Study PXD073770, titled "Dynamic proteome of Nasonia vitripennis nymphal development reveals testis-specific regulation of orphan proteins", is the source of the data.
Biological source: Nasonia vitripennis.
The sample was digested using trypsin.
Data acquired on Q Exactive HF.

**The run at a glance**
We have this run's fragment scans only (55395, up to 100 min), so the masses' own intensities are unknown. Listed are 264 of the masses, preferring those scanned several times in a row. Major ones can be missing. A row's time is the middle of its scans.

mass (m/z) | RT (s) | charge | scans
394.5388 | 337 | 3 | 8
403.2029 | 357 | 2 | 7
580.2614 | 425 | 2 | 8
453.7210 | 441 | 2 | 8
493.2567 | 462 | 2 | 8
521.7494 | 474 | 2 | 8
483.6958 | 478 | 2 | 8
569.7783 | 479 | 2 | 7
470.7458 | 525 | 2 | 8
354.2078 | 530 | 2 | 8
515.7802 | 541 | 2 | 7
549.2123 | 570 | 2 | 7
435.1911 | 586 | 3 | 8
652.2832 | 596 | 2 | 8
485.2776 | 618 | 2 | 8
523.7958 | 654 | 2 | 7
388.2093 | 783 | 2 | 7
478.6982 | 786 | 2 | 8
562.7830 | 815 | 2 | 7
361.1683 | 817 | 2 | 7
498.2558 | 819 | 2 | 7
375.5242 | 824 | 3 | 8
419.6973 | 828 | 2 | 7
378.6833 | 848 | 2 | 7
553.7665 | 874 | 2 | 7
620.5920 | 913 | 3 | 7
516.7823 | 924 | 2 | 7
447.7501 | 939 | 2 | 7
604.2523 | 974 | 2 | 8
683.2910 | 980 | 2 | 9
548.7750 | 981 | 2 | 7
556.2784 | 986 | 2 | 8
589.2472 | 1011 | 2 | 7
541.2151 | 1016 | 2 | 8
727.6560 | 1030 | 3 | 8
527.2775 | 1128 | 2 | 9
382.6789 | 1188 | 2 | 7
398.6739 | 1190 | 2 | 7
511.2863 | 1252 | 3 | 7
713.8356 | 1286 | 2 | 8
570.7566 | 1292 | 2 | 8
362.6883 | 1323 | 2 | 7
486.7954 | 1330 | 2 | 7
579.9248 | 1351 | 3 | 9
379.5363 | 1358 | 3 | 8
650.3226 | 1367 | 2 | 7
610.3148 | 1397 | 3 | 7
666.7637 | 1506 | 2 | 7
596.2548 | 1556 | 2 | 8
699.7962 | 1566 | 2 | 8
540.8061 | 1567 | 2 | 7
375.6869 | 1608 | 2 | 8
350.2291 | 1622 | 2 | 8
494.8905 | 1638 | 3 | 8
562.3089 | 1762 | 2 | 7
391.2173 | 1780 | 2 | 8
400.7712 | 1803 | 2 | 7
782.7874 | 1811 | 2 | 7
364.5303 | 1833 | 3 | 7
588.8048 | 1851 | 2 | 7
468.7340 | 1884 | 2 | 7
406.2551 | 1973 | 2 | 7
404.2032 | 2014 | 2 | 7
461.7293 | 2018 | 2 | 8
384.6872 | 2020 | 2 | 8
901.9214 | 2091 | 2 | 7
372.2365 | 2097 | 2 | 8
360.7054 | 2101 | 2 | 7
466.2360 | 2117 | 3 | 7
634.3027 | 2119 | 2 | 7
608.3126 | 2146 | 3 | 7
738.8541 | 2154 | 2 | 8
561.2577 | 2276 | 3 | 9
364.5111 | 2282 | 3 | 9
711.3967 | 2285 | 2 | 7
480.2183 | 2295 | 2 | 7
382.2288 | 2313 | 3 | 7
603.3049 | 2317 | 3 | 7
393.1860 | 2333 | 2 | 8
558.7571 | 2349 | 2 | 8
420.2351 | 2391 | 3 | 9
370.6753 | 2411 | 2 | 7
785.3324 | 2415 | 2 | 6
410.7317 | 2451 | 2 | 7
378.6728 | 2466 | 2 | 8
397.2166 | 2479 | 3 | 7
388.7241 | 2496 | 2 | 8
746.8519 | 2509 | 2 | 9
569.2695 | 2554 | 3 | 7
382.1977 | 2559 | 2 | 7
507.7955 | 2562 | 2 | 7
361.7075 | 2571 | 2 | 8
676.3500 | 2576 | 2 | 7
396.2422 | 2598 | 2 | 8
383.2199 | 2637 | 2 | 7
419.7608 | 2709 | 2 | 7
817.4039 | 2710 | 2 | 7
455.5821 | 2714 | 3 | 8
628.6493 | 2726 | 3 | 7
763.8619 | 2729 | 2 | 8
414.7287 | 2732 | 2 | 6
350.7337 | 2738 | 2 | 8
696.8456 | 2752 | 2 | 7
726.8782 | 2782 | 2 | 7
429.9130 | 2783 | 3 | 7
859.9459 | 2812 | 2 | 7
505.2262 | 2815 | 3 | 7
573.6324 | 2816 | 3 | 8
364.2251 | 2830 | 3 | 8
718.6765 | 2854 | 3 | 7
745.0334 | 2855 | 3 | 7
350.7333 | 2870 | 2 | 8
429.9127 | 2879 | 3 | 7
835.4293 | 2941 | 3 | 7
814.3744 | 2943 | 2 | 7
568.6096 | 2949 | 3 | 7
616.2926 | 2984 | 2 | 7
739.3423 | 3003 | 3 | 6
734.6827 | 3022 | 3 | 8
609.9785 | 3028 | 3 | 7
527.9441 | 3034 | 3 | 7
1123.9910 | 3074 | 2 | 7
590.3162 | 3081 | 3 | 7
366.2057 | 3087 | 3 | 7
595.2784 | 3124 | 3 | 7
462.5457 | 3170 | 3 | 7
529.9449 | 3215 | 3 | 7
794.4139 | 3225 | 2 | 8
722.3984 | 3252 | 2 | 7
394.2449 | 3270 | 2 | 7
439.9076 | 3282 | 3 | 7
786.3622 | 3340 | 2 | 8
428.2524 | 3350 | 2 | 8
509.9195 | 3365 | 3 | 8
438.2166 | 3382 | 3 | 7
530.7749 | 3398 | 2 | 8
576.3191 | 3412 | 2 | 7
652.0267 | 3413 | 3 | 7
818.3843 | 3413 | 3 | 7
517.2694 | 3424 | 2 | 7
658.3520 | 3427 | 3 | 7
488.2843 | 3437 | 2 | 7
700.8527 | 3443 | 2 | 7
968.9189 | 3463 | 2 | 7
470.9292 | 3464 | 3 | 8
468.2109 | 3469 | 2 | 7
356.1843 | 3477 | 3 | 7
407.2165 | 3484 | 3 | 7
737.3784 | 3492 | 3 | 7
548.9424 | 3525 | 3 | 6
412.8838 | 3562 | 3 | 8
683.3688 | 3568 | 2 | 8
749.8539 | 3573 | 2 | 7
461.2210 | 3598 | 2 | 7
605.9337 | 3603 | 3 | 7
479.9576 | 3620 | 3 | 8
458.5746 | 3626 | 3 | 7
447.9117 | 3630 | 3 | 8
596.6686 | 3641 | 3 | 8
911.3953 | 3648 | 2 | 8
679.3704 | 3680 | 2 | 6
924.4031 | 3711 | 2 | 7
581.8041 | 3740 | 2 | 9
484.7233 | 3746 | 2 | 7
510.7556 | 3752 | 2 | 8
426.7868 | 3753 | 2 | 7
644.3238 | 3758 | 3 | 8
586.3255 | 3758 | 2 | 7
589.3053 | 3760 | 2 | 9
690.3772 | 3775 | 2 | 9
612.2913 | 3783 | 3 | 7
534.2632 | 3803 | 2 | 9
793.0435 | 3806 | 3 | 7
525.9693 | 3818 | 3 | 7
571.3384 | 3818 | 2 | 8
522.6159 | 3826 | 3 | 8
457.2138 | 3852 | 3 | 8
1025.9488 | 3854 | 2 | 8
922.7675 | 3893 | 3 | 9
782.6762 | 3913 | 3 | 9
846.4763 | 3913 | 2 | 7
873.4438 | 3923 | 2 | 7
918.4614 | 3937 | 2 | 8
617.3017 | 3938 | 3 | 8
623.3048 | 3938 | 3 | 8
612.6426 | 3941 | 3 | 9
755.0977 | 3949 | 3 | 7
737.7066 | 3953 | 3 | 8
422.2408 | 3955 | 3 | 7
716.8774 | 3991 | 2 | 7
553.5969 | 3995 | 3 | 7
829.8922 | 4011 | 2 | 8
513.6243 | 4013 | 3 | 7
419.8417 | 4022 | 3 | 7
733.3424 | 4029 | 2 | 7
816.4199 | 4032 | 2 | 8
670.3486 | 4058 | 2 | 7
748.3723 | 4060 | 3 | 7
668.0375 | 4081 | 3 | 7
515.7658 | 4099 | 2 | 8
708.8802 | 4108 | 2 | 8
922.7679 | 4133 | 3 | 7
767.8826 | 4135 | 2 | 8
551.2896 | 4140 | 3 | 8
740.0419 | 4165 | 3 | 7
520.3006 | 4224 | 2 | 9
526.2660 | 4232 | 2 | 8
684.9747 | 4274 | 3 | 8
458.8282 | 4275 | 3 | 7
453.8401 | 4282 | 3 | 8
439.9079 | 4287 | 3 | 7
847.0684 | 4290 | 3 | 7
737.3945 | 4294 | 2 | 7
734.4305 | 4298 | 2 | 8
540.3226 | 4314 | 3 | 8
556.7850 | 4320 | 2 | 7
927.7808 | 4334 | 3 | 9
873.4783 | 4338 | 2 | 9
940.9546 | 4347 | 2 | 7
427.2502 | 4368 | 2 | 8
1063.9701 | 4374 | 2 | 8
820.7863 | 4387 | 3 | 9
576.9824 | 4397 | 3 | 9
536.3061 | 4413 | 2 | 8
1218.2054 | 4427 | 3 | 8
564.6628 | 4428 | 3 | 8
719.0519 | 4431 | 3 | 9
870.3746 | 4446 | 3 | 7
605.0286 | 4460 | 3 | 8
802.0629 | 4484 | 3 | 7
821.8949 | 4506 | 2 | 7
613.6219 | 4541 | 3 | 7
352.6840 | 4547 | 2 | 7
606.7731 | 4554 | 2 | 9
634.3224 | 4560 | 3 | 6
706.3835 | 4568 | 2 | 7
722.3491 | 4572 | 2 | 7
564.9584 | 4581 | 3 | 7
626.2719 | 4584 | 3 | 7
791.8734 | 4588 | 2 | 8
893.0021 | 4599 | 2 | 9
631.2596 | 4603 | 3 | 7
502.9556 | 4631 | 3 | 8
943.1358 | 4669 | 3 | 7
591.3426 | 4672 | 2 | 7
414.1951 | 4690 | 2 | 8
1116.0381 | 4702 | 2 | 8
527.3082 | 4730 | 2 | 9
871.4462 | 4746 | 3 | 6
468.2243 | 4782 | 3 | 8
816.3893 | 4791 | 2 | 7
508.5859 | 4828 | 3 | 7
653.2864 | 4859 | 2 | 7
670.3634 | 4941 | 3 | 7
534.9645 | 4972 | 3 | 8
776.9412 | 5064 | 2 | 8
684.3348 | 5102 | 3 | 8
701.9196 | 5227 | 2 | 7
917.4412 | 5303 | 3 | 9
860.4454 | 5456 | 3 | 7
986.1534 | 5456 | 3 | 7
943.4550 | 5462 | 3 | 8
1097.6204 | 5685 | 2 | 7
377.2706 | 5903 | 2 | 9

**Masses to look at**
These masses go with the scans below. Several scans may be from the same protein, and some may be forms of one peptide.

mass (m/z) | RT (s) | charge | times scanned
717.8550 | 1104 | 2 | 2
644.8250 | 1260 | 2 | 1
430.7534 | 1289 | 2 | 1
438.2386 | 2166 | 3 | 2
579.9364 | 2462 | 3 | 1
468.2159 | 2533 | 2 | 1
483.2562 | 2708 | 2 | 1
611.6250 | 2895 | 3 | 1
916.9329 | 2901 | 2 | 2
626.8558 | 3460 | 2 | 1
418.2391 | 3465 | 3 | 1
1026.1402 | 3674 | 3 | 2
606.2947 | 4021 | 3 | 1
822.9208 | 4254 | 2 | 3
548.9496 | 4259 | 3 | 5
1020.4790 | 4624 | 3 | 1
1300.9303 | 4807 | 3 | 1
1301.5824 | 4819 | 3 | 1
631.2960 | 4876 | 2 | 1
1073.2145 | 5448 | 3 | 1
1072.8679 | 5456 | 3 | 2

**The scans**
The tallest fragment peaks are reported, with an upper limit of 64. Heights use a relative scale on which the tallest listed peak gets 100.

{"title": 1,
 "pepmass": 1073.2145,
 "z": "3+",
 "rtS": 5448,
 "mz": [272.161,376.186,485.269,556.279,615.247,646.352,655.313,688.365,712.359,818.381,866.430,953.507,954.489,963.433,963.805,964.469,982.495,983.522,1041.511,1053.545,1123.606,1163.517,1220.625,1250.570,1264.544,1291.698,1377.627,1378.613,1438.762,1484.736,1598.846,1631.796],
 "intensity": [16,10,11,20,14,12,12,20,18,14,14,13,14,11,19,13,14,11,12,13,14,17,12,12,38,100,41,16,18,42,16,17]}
Interpreted peaks: 272.161 -> b3, 485.269 -> b5, 556.279 -> y4, 646.352 -> y12²⁺, 712.359 -> y6, 866.430 -> b8, 953.507 -> y8, 1053.545 -> y19-H2O²⁺, 1123.606 -> y10, 1291.698 -> y12, 1438.762 -> y13
Possible sequences:
1. SAIVNAFYEPNENSIQFPAGILQGVFFDK selected as M+2: more likely than not
2. SAIVNAFYEPNEN(deam)SIQFPAGILQGVFFDK selected as M+1: less likely
Protein: Uncharacterized protein (100114362, A0A7M7H0Y5)

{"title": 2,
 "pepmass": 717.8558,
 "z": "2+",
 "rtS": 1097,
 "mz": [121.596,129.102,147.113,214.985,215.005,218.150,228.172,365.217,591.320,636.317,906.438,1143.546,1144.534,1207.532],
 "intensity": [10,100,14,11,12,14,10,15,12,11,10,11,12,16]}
Interpreted peaks: 129.102 -> y1-H2O, 147.113 -> y1, 218.150 -> y2, 228.172 -> b2, 365.217 -> y3, 591.320 -> y5, 906.438 -> y8, 1143.546 -> y11-CH4SO, 1207.532 -> y11
Possible sequences:
1. VKGPM(ox)SNNPEFAK: almost certain
Protein: Uncharacterized protein (100114362, A0A7M7H0Y5)

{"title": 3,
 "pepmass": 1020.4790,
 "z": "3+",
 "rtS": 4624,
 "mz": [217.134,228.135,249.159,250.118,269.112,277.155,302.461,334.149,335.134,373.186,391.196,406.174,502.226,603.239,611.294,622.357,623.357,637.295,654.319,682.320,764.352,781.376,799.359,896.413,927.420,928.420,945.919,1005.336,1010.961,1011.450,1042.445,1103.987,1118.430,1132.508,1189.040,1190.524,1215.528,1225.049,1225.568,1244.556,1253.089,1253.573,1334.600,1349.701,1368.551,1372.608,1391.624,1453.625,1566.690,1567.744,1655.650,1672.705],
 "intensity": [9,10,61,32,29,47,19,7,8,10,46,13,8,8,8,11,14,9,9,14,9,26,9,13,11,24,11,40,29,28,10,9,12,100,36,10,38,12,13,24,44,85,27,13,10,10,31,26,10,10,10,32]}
Interpreted peaks: 228.135 -> internal LN, 249.159 -> a2, 277.155 -> b2, 335.134 -> internal NYG, 373.186 -> b3-H2O, 391.196 -> b3, 406.174 -> internal NYGA, 611.294 -> b5, 682.320 -> b6, 764.352 -> y7-NH3, 781.376 -> y7, 896.413 -> y8, 1010.961 -> y18²⁺, 1011.450 -> y9, 1103.987 -> y20²⁺, 1132.508 -> y21²⁺, 1189.040 -> y22²⁺, 1215.528 -> y11, 1244.556 -> y24-NH3²⁺, 1253.089 -> y24²⁺, 1334.600 -> y25²⁺, 1391.624 -> y26²⁺, 1453.625 -> y13, 1566.690 -> y14
Possible sequences:
1. YLNYGAIGSVMGHEITHGFDDQGSQFSK selected as M+1: almost certain
Protein: Uncharacterized protein (100114362, A0A7M7H0Y5)

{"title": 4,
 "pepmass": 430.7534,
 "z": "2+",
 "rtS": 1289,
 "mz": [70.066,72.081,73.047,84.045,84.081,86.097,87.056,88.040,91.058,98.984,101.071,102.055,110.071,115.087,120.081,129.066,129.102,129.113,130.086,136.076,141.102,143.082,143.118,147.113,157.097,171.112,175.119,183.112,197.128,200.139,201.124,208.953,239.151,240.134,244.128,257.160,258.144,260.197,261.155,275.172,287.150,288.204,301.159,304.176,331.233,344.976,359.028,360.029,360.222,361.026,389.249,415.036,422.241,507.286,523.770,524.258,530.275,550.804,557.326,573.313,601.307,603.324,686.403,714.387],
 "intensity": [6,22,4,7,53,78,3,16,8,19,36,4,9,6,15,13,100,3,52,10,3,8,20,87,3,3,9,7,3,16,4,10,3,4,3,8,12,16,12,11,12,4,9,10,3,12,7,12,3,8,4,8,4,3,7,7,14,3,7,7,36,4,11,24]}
Interpreted peaks: 70.066 -> imm P, 84.045 -> imm E-H2O, 84.081 -> imm K-NH3, 86.097 -> imm L/I, 102.055 -> imm E, 120.081 -> imm F, 129.102 -> y1-H2O, 129.113 -> imm R, 130.086 -> y1-NH3, 147.113 -> y1, 260.197 -> y2, 287.150 -> b2-NH3, 301.159 -> b5²⁺, 304.176 -> b2, 331.233 -> y3, 422.241 -> parent-NH3²⁺, 530.275 -> b4, 557.326 -> y5, 573.313 -> a5, 601.307 -> b5, 714.387 -> b6
Possible sequences:
1. FRPEALK: highly likely
Protein: Uncharacterized protein (100114362, A0A7M7H0Y5)

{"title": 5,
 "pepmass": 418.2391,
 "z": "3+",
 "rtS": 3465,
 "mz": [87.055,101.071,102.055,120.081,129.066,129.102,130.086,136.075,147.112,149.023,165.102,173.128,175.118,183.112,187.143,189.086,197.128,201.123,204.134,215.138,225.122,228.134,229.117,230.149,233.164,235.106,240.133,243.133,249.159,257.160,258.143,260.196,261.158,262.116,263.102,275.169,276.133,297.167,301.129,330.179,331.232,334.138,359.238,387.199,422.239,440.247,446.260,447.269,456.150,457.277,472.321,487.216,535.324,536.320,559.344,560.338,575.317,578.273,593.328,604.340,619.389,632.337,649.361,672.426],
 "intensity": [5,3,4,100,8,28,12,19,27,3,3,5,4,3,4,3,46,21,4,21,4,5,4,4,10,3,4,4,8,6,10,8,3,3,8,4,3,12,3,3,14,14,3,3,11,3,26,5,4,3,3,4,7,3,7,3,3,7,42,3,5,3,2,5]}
Interpreted peaks: 87.055 -> imm N, 101.071 -> imm Q, 120.081 -> imm F, 129.102 -> y1-H2O, 130.086 -> y1-NH3, 147.112 -> y1, 230.149 -> b2, 257.160 -> y2-H2O, 258.143 -> y2-NH3, 275.169 -> y2, 422.239 -> y3, 440.247 -> b4-NH3, 457.277 -> b4, 535.324 -> y4, 604.340 -> b5, 632.337 -> y5-NH3, 649.361 -> y5
Possible sequences:
1. TKLNFNLFQK: almost certain
Protein: Uncharacterized protein (100114362, A0A7M7H0Y5)

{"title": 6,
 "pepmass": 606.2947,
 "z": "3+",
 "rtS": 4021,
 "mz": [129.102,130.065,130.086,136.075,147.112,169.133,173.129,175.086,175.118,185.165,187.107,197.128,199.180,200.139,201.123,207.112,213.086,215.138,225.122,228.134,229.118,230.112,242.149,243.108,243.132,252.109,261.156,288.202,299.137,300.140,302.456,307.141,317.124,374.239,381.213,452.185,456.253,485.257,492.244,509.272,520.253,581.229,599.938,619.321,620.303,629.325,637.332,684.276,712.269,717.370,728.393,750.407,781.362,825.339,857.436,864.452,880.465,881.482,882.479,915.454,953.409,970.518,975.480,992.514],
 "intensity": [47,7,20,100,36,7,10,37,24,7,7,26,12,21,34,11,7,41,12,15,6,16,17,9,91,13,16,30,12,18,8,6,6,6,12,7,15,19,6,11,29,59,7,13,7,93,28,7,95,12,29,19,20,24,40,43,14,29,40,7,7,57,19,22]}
Interpreted peaks: 129.102 -> y1-H2O, 130.086 -> y1-NH3, 147.112 -> y1, 252.109 -> b2, 381.213 -> y3, 452.185 -> b4, 492.244 -> y4-NH3, 509.272 -> y4, 581.229 -> b5, 619.321 -> y5-H2O, 620.303 -> y5-NH3, 637.332 -> y5, 684.276 -> a6, 712.269 -> b6, 750.407 -> y6, 864.452 -> y7, 953.409 -> b8, 975.480 -> y8-NH3, 992.514 -> y8
Possible sequences:
1. HNAEEMIQNIQQSFK: almost certain
Protein: Uncharacterized protein (100114362, A0A7M7H0Y5)

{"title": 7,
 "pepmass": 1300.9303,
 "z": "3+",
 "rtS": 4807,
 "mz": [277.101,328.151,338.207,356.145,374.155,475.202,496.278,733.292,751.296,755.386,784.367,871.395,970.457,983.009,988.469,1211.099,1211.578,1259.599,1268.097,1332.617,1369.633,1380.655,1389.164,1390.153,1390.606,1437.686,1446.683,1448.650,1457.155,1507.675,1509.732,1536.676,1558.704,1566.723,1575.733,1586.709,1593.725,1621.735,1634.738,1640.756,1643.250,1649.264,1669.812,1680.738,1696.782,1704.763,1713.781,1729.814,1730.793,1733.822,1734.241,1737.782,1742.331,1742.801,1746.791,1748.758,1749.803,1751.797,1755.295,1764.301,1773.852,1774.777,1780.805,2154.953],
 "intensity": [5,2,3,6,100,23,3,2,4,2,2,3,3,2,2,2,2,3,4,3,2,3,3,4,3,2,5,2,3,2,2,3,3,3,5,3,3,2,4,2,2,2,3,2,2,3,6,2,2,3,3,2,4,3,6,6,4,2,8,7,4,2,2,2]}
Interpreted peaks: 277.101 -> y2, 328.151 -> internal ETP, 338.207 -> b3-H2O, 356.145 -> y3-H2O, 374.155 -> y3, 475.202 -> y4, 496.278 -> b5-H2O, 733.292 -> y6-H2O, 784.367 -> b7-H2O, 871.395 -> b8-H2O, 970.457 -> b9-H2O, 988.469 -> b9, 1259.599 -> b23-NH3²⁺, 1268.097 -> b23²⁺, 1332.617 -> b24²⁺, 1380.655 -> b25-NH3²⁺, 1389.164 -> b25²⁺, 1437.686 -> b26-NH3²⁺, 1448.650 -> y26-NH3²⁺, 1457.155 -> y26²⁺, 1566.723 -> b29-H2O²⁺, 1575.733 -> b29²⁺, 1640.756 -> b30-NH3²⁺, 1649.264 -> b30²⁺, 1704.763 -> b31-H2O²⁺, 1713.781 -> b31²⁺, 1729.814 -> b16-H2O, 1730.793 -> b16-NH3, 1755.295 -> b32-H2O²⁺, 1764.301 -> b32²⁺
Possible sequences:
1. EILGTC(cam)QSVGC(cam)TVEGRPPHDIIDEINSGDFETPEE: highly likely
Protein: Large ribosomal subunit protein uL11 (100117287, A0A7M7GFI7)

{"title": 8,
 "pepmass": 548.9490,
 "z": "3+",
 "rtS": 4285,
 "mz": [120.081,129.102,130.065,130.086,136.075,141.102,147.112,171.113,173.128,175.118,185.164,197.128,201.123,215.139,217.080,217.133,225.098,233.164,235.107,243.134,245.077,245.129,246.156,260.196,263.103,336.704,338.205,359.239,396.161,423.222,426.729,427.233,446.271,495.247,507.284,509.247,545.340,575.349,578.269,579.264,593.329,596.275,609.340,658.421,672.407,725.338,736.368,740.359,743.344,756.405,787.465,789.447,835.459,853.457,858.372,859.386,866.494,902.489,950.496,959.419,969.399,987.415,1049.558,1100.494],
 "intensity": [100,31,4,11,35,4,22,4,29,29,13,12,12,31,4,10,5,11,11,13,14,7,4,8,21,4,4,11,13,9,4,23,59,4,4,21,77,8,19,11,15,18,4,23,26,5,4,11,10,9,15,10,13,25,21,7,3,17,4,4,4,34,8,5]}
Interpreted peaks: 120.081 -> imm F, 173.128 -> internal LS-CO, 175.118 -> y1, 201.123 -> internal LS, 215.139 -> internal EI-CO, 217.080 -> internal DE-CO, 225.098 -> b2, 235.107 -> internal SF, 243.134 -> internal EI, 245.077 -> internal DE, 246.156 -> y2, 263.103 -> internal FD, 359.239 -> y3, 396.161 -> b4, 446.271 -> y4, 509.247 -> b5, 545.340 -> y5, 578.269 -> b6-H2O, 596.275 -> b6, 658.421 -> y6, 725.338 -> b7-H2O, 743.344 -> b7, 787.465 -> y7, 858.372 -> b8, 902.489 -> y8, 959.419 -> a9, 969.399 -> b9-H2O, 987.415 -> b9, 1049.558 -> y9, 1100.494 -> b10
Possible sequences:
1. HSGNLSFDEIVSIAR: almost certain
Protein: Large ribosomal subunit protein uL11 (100117287, A0A7M7GFI7)

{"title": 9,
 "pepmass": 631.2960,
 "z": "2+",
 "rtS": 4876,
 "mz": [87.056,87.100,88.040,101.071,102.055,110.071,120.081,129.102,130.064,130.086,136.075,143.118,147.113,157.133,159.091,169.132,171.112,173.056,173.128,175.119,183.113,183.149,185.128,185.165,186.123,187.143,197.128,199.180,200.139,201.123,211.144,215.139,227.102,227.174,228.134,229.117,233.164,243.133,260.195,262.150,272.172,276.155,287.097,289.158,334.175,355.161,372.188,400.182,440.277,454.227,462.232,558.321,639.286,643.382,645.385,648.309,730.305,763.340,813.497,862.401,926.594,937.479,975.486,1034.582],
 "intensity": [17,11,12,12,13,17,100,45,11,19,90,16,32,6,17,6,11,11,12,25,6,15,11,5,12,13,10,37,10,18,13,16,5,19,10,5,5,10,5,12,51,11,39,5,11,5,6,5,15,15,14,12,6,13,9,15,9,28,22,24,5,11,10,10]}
Interpreted peaks: 87.056 -> imm N, 88.040 -> a1, 102.055 -> imm E, 129.102 -> y1-H2O, 130.086 -> y1-NH3, 147.113 -> y1, 159.091 -> imm W, 173.056 -> b2, 276.155 -> y2, 287.097 -> b3, 372.188 -> a4, 400.182 -> b4, 462.232 -> y3, 648.309 -> y4, 763.340 -> y5, 862.401 -> y6, 975.486 -> y7
Possible sequences:
1. DGNLVDWWEK: almost certain
Protein: Uncharacterized protein (100114362, A0A7M7H0Y5)

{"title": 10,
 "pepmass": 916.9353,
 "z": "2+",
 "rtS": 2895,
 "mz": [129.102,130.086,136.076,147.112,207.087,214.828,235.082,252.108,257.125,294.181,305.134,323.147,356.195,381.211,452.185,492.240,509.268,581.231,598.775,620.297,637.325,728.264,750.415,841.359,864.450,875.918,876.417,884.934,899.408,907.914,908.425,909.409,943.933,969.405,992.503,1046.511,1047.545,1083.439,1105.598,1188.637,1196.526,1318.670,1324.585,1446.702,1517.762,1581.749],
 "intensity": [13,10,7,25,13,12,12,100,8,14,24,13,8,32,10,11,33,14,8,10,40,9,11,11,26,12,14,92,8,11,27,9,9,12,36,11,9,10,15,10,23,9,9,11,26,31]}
Relative to scan 6, the neutral mass is about 15.99 Da heavier. The peaks in common include that scan's b5, y1, y3, y4, y5, y6, y7 and y8. Shifted by that mass: that scan's b6 to 728.264, b8 to 969.405.
Interpreted peaks: 129.102 -> y1-H2O, 130.086 -> y1-NH3, 147.112 -> y1, 235.082 -> b2-NH3, 252.108 -> b2, 257.125 -> internal QQ, 294.181 -> y2, 305.134 -> b3-H2O, 323.147 -> b3, 381.211 -> y3, 452.185 -> b4, 492.240 -> y4-NH3, 509.268 -> y4, 581.231 -> b5, 598.775 -> b10²⁺, 620.297 -> y5-NH3, 637.325 -> y5, 728.264 -> b6, 750.415 -> y6, 841.359 -> b7, 864.450 -> y7, 884.934 -> parent-CH4SO²⁺, 907.914 -> parent-H2O²⁺, 908.425 -> parent-NH3²⁺, 969.405 -> b8, 992.503 -> y8, 1083.439 -> b9, 1105.598 -> y9, 1188.637 -> y10-CH4SO, 1196.526 -> b10, 1324.585 -> b11, 1517.762 -> y13-CH4SO, 1581.749 -> y13
Possible sequences:
1. HNAEEM(ox)IQNIQQSFK: almost certain
Protein: Uncharacterized protein (100114362, A0A7M7H0Y5)

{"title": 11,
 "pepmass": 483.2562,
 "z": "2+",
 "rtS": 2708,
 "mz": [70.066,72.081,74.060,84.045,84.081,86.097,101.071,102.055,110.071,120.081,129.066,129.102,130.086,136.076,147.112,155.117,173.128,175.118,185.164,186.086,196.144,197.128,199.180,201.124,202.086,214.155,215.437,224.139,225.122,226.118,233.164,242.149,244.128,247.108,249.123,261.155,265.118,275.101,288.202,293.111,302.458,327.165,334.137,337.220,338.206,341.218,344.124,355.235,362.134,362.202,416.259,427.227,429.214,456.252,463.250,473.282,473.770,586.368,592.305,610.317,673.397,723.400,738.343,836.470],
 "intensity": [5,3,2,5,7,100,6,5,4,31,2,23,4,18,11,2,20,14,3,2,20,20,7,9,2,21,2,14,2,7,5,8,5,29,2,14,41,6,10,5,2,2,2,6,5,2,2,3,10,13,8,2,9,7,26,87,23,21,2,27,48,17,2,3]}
Interpreted peaks: 84.045 -> imm E-H2O, 86.097 -> imm L/I, 101.071 -> imm Q, 102.055 -> a1, 136.076 -> imm Y, 173.128 -> internal SL-CO, 175.118 -> y1, 186.086 -> internal GQ, 201.124 -> internal SL, 265.118 -> a2, 275.101 -> b2-H2O, 288.202 -> y2, 293.111 -> b2, 362.134 -> b3-H2O, 416.259 -> y3, 456.252 -> y4-NH3, 473.282 -> y4, 586.368 -> y5, 673.397 -> y6, 836.470 -> y7
Possible sequences:
1. EYSLGQLR: almost certain
Protein: Uncharacterized protein (100114362, A0A7M7H0Y5)
Probable co-eluting peptide: QLLFTTNK [z=2] - 147.112 -> y1, 242.149 -> b2, 261.155 -> y2, 355.235 -> b3, 362.202 -> y3, 463.250 -> y4, 610.317 -> y5, 723.400 -> y6

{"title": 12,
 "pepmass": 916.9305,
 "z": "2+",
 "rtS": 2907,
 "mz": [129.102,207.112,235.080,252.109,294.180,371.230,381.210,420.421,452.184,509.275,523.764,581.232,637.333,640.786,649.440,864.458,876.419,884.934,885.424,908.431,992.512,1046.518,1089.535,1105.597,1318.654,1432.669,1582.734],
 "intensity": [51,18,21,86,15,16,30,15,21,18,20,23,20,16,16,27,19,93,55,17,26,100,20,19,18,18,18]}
The same precursor as scan 10 and at about the same time. The peaks in common include scan 10's b5, y2, y3, y4, y5, y7, y8 and y9.
Interpreted peaks: 129.102 -> y1-H2O, 235.080 -> b2-NH3, 252.109 -> b2, 294.180 -> y2, 381.210 -> y3, 452.184 -> b4, 509.275 -> y4, 581.232 -> b5, 637.333 -> y5, 864.458 -> y7, 884.934 -> parent-CH4SO²⁺, 908.431 -> parent-NH3²⁺, 992.512 -> y8, 1105.597 -> y9
Possible sequences:
1. HNAEEM(ox)IQNIQQSFK: almost certain
Protein: Uncharacterized protein (100114362, A0A7M7H0Y5)

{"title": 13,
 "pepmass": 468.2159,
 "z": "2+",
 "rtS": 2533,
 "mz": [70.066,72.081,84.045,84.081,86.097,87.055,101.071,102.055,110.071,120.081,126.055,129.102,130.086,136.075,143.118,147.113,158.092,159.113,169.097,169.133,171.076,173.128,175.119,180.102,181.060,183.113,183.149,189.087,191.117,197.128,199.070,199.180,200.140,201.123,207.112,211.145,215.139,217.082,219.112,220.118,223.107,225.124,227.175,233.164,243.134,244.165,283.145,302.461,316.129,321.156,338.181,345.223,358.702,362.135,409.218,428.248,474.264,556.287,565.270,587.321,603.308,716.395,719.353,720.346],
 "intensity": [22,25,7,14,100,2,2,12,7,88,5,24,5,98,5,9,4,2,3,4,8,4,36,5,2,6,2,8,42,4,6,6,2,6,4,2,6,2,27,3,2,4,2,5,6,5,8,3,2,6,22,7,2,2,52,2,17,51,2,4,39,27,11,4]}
Interpreted peaks: 84.045 -> imm E-H2O, 102.055 -> a1, 120.081 -> imm F, 136.075 -> imm Y, 158.092 -> y1-NH3, 175.119 -> y1, 189.087 -> a2, 191.117 -> internal FA-CO, 199.070 -> b2-H2O, 217.082 -> b2, 219.112 -> internal FA, 220.118 -> internal FA 13C, 321.156 -> y2-NH3, 338.181 -> y2, 362.135 -> b3-H2O, 409.218 -> y3, 556.287 -> y4, 719.353 -> y5
Possible sequences:
1. ESYFAYR: almost certain
Protein: Uncharacterized protein (100114362, A0A7M7H0Y5)

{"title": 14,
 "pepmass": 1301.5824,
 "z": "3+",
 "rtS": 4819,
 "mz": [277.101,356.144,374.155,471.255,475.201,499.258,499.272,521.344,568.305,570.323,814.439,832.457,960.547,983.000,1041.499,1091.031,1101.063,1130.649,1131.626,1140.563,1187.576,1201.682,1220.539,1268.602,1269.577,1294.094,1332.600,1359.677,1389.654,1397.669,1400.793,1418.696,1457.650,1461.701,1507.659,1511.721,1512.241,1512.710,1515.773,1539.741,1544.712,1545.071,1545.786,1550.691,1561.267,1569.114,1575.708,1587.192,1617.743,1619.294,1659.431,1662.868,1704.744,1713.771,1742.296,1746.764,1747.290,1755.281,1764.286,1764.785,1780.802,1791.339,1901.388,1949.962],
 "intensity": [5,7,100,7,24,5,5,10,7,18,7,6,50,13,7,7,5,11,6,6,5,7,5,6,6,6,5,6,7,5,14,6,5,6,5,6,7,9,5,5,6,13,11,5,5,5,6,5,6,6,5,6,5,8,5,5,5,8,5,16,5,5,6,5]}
Interpreted peaks: 277.101 -> y2, 356.144 -> y3-H2O, 374.155 -> y3, 475.201 -> y4, 1220.539 -> y33³⁺, 1332.600 -> b24²⁺, 1457.650 -> y26²⁺, 1550.691 -> y28²⁺, 1764.785 -> b32²⁺
Possible sequences:
1. EILGTC(cam)QSVGC(cam)TVEGRPPHDIIDEIN(deam)SGDFETPEE selected as M+1: about even
Protein: Large ribosomal subunit protein uL11 (100117287, A0A7M7GFI7), if the peptide is right

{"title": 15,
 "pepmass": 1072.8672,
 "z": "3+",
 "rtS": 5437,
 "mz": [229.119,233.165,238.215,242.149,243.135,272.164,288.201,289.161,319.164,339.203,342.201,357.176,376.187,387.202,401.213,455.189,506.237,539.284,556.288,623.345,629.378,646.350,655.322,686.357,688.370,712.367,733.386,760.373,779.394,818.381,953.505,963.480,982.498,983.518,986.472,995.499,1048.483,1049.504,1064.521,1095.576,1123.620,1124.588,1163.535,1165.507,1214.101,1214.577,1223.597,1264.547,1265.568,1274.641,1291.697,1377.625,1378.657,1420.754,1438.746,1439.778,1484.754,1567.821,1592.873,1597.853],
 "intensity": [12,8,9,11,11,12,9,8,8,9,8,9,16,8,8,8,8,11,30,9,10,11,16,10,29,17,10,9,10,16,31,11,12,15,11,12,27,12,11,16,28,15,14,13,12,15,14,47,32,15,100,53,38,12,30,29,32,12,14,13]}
Interpreted peaks: 242.149 -> internal AGI, 272.164 -> b3, 339.203 -> internal PAGI, 455.189 -> internal PNEN, 539.284 -> b6-NH3, 646.350 -> y12²⁺, 686.357 -> b7-NH3, 712.367 -> y6, 953.505 -> y8, 995.499 -> b9, 1123.620 -> y10, 1291.697 -> y12, 1420.754 -> y13-H2O, 1438.746 -> y13, 1567.821 -> y14
Possible sequences:
1. SAIVNAFYEPNENSIQ(deam)FPAGILQGVFFDK: less likely
2. SAIVNAFYEPNEN(deam)SIQFPAGILQGVFFDK: less likely
3. SAIVNAFYEPN(deam)ENSIQFPAGILQGVFFDK: less likely
4. SAIVN(deam)AFYEPNENSIQFPAGILQGVFFDK: less likely
Protein: Uncharacterized protein (100114362, A0A7M7H0Y5)

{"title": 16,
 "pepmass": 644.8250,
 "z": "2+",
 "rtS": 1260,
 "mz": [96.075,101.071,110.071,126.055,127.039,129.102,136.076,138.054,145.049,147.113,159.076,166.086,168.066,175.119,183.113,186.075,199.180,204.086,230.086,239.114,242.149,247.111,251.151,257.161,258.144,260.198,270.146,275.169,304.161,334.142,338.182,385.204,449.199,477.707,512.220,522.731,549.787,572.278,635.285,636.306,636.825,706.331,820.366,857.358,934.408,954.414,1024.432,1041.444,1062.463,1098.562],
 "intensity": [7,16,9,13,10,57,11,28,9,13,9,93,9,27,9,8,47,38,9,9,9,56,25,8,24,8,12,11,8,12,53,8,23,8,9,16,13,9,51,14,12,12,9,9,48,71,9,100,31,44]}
Interpreted peaks: 101.071 -> imm Q, 175.119 -> y1, 199.180 -> a2, 258.144 -> internal ASV, 449.199 -> y3, 522.731 -> y9-H2O²⁺, 635.285 -> y5, 636.306 -> parent-NH3²⁺, 706.331 -> y6, 820.366 -> y7, 934.408 -> y8, 1062.463 -> y9
Possible sequences:
1. LIQNNASVNC(cam)R: almost certain
Protein: Tyrosine-protein kinase (100118048, A0A7M7GCI8)
Probable co-eluting peptide: VM(ox)SPSTSEDYR [z=2] - 247.111 -> b2, 334.142 -> b3, 338.182 -> y2, 857.358 -> y7, 954.414 -> y8, 1041.444 -> y9

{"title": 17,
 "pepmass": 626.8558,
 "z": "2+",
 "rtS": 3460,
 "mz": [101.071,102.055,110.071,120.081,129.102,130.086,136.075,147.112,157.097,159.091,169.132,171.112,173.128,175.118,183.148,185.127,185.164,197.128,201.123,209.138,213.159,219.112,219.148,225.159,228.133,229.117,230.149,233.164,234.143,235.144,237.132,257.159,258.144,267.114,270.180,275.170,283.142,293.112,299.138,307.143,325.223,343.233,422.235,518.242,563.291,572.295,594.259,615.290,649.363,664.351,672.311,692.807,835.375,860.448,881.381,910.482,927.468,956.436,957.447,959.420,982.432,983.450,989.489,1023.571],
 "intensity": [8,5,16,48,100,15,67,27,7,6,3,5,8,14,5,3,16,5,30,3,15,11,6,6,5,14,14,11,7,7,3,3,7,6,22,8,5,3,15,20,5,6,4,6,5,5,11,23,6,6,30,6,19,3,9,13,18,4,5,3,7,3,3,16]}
The same neutral mass as scan 5, in a different charge state and at about the same time. Shared peaks include that scan's b2, y1, y2, y3 and y5.
Interpreted peaks: 101.071 -> imm Q, 120.081 -> imm F, 129.102 -> y1-H2O, 130.086 -> y1-NH3, 147.112 -> y1, 230.149 -> b2, 257.159 -> y2-H2O, 258.144 -> y2-NH3, 275.170 -> y2, 325.223 -> b3-H2O, 343.233 -> b3, 422.235 -> y3, 649.363 -> y5, 910.482 -> y7
Possible sequences:
1. TKLNFNLFQK: almost certain
Protein: Uncharacterized protein (100114362, A0A7M7H0Y5)
Probable co-eluting peptide: GVLFYGPPGC(cam)GK [z=2] - 157.097 -> b2, 270.180 -> b3, 615.290 -> y6, 672.311 -> y7, 835.375 -> y8

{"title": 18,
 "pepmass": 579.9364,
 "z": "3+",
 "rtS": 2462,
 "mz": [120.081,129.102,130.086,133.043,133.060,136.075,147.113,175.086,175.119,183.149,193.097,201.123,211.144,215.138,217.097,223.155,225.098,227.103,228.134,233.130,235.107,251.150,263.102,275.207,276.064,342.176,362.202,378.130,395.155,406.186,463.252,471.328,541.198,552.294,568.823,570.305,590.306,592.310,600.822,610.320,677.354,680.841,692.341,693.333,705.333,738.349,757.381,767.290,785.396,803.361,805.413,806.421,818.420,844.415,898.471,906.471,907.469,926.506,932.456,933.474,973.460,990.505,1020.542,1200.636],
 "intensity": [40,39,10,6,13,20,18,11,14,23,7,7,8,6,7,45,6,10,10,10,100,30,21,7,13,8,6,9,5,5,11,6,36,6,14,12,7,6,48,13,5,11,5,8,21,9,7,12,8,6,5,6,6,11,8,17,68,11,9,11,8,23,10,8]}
Interpreted peaks: 120.081 -> imm F, 129.102 -> y1-H2O, 130.086 -> y1-NH3, 133.043 -> imm C(cam), 147.113 -> y1, 235.107 -> a2, 263.102 -> b2, 275.207 -> y2, 378.130 -> b3, 471.328 -> y4, 552.294 -> y10²⁺, 568.823 -> y11-CH4SO²⁺, 592.310 -> y11-NH3²⁺, 600.822 -> y11²⁺, 680.841 -> y12²⁺, 738.349 -> y13²⁺, 803.361 -> y14-NH3²⁺, 926.506 -> y9-CH4SO, 933.474 -> y8, 990.505 -> y9, 1200.636 -> y11
Possible sequences:
1. DFDC(cam)PLGSNM(ox)NPVKK: almost certain
Protein: Uncharacterized protein (100114362, A0A7M7H0Y5)

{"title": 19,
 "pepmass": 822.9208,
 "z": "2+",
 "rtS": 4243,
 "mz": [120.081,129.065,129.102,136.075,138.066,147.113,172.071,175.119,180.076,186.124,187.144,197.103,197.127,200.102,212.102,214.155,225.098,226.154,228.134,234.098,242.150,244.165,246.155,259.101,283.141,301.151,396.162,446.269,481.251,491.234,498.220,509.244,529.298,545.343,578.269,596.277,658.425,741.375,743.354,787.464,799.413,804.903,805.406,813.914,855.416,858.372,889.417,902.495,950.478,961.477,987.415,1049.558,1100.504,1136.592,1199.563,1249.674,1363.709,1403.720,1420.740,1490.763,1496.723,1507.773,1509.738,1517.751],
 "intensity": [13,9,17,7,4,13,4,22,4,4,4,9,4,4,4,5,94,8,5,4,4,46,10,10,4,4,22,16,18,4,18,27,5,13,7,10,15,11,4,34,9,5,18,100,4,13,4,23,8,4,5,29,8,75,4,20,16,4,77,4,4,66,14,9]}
The same neutral mass as scan 8, at another charge. The peaks in common include that scan's y1, y2, y4, y5, y6, y7, y8 and y9.
Interpreted peaks: 120.081 -> imm F, 172.071 -> internal GN, 175.119 -> y1, 197.103 -> a2, 225.098 -> b2, 228.134 -> internal NL, 246.155 -> y2, 259.101 -> internal SGN, 396.162 -> b4, 446.269 -> y4, 481.251 -> a5, 491.234 -> b5-H2O, 509.244 -> b5, 545.343 -> y5, 578.269 -> b6-H2O, 596.277 -> b6, 658.425 -> y6, 743.354 -> b7, 787.464 -> y7, 813.914 -> parent-H2O²⁺, 858.372 -> b8, 902.495 -> y8, 987.415 -> b9, 1049.558 -> y9, 1100.504 -> b10, 1136.592 -> y10, 1199.563 -> b11, 1249.674 -> y11, 1363.709 -> y12, 1403.720 -> y13-NH3, 1420.740 -> y13, 1490.763 -> y14-NH3, 1507.773 -> y14
Possible sequences:
1. HSGNLSFDEIVSIAR: almost certain
Protein: Large ribosomal subunit protein uL11 (100117287, A0A7M7GFI7)
Probable co-eluting peptide: AGATC(cam)IGIIEHDGSIINPDGIDPK [z=3] - 129.065 -> b2, 147.113 -> y1, 200.102 -> b3, 244.165 -> y2, 301.151 -> b4, 529.298 -> y5, 741.375 -> y7, 855.416 -> y8

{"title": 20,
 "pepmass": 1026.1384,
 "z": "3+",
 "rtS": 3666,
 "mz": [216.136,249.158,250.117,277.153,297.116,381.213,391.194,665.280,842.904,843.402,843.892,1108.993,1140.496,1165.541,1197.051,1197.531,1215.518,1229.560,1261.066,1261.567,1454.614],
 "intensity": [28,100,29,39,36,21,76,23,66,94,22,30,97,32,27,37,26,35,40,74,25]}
Interpreted peaks: 249.158 -> a2, 277.153 -> b2, 381.213 -> y3, 391.194 -> b3, 1140.496 -> y21²⁺, 1215.518 -> y11, 1261.066 -> y24²⁺, 1261.567 -> y24²⁺ 13C
Possible sequences:
1. YLNYGAIGSVM(ox)GHEITHGFDDQGSQFSK selected as M+2: highly likely
Protein: Uncharacterized protein (100114362, A0A7M7H0Y5)

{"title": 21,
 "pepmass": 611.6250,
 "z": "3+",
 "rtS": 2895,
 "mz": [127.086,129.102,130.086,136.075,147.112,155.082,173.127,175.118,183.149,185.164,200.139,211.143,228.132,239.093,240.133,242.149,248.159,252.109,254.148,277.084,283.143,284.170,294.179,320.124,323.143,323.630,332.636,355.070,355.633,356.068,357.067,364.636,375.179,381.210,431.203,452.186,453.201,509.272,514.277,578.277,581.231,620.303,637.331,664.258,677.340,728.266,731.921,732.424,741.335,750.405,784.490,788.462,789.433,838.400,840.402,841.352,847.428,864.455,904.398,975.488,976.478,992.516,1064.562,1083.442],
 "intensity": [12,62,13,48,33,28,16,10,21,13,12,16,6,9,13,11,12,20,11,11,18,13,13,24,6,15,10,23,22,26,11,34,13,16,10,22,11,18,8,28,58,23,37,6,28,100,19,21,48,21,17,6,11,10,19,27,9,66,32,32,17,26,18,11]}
Same neutral mass as scan 10, at another charge and at about the same time. Shared peaks include scan 10's y1, y2, y3, y4, y5, y6, y7 and y8.
Interpreted peaks: 129.102 -> y1-H2O, 130.086 -> y1-NH3, 147.112 -> y1, 200.139 -> internal NI-CO, 228.132 -> internal NI, 242.149 -> internal IQ, 252.109 -> b2, 277.084 -> internal EM(ox), 294.179 -> y2, 323.143 -> b3, 355.633 -> b6-H2O²⁺, 364.636 -> b6²⁺, 381.210 -> y3, 452.186 -> b4, 509.272 -> y4, 581.231 -> b5, 620.303 -> y5-NH3, 637.331 -> y5, 728.266 -> b6, 750.405 -> y6, 841.352 -> b7, 847.428 -> y7-NH3, 864.455 -> y7, 975.488 -> y8-NH3, 992.516 -> y8, 1083.442 -> b9
Possible sequences:
1. HNAEEM(ox)IQNIQQSFK: almost certain
Protein: Uncharacterized protein (100114362, A0A7M7H0Y5)
Probable co-eluting peptide: GDFYYFM(ox)HK [z=2] - 284.170 -> y2, 320.124 -> b3, 431.203 -> y3, 578.277 -> y4, 741.335 -> y5, 904.398 -> y6

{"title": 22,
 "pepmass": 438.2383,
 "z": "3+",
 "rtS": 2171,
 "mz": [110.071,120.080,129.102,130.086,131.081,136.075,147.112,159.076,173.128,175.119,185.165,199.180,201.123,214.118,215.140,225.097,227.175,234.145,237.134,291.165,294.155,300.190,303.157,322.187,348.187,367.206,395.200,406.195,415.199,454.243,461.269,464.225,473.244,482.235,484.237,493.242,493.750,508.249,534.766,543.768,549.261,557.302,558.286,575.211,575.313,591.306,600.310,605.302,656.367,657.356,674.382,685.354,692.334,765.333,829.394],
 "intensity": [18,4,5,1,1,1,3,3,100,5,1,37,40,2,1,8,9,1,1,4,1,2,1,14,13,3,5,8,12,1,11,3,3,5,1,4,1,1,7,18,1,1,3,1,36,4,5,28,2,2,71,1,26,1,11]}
Interpreted peaks: 110.071 -> imm H, 120.080 -> imm F, 175.119 -> y1, 199.180 -> a2, 227.175 -> b2, 294.155 -> internal GVH, 303.157 -> y5²⁺, 322.187 -> y2, 395.200 -> internal TGVH, 406.195 -> y7-H2O²⁺, 415.199 -> y7²⁺, 484.237 -> y9-H2O²⁺, 493.242 -> y9²⁺, 508.249 -> y4, 534.766 -> y10-H2O²⁺, 543.768 -> y10²⁺, 591.306 -> y11-H2O²⁺, 600.310 -> y11²⁺, 605.302 -> y5, 692.334 -> y6, 829.394 -> y7
Possible sequences:
1. IITGVHSPGEFR: almost certain
Protein: Uncharacterized protein (100114362, A0A7M7H0Y5)

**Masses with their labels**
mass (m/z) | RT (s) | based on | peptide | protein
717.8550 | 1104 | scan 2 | VKGPM(ox)SNNPEFAK | Uncharacterized protein (A0A7M7H0Y5)
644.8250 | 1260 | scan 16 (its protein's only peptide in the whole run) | LIQNNASVNC(cam)R | Tyrosine-protein kinase (A0A7M7GCI8) (rests on one peptide)
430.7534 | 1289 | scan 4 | FRPEALK | Uncharacterized protein (A0A7M7H0Y5)
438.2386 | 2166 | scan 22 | IITGVHSPGEFR | Uncharacterized protein (A0A7M7H0Y5)
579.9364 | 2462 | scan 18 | DFDC(cam)PLGSNM(ox)NPVKK | Uncharacterized protein (A0A7M7H0Y5)
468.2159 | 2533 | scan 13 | ESYFAYR | Uncharacterized protein (A0A7M7H0Y5)
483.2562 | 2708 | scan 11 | EYSLGQLR | Uncharacterized protein (A0A7M7H0Y5)
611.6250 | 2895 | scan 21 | HNAEEM(ox)IQNIQQSFK | Uncharacterized protein (A0A7M7H0Y5)
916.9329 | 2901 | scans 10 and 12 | HNAEEM(ox)IQNIQQSFK | Uncharacterized protein (A0A7M7H0Y5)
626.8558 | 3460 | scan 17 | TKLNFNLFQK | Uncharacterized protein (A0A7M7H0Y5)
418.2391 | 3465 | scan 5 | TKLNFNLFQK | Uncharacterized protein (A0A7M7H0Y5)
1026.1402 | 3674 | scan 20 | YLNYGAIGSVM(ox)GHEITHGFDDQGSQFSK selected as M+2 | Uncharacterized protein (A0A7M7H0Y5)
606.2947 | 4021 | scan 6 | HNAEEMIQNIQQSFK | Uncharacterized protein (A0A7M7H0Y5)
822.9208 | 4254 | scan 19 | HSGNLSFDEIVSIAR | Large ribosomal subunit protein uL11 (A0A7M7GFI7)
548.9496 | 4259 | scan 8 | HSGNLSFDEIVSIAR | Large ribosomal subunit protein uL11 (A0A7M7GFI7)
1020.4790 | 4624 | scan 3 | YLNYGAIGSVMGHEITHGFDDQGSQFSK selected as M+1 | Uncharacterized protein (A0A7M7H0Y5)
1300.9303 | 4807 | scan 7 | EILGTC(cam)QSVGC(cam)TVEGRPPHDIIDEINSGDFETPEE | Large ribosomal subunit protein uL11 (A0A7M7GFI7)
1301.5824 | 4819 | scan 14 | EILGTC(cam)QSVGC(cam)TVEGRPPHDIIDEIN(deam)SGDFETPEE selected as M+1 (uncertain) | Large ribosomal subunit protein uL11 (A0A7M7GFI7), if the peptide is right
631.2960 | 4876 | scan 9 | DGNLVDWWEK | Uncharacterized protein (A0A7M7H0Y5)
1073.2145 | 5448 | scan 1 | SAIVNAFYEPNENSIQFPAGILQGVFFDK selected as M+2 (uncertain) | Uncharacterized protein (A0A7M7H0Y5)
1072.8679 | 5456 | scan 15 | SAIVNAFYEPNENSIQ(deam)FPAGILQGVFFDK (uncertain) | Uncharacterized protein (A0A7M7H0Y5)

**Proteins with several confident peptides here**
- Scans 1, 2, 3, 4, 5, 6, 9, 10, 11, 12, 13, 15, 17, 18, 20, 21 and 22: 11 peptides of Uncharacterized protein (100114362, A0A7M7H0Y5). These scans cover residues 411-425, 482-499, 513-541, 546-583, 630-636, 671-677 and 680-719 of its 723 residues.
- Scans 7, 8 and 19: 2 peptides of Large ribosomal subunit protein uL11 (100117287, A0A7M7GFI7). These scans cover residues 100-114 and 131-165 of its 165 residues. Scan 14 may belong here too.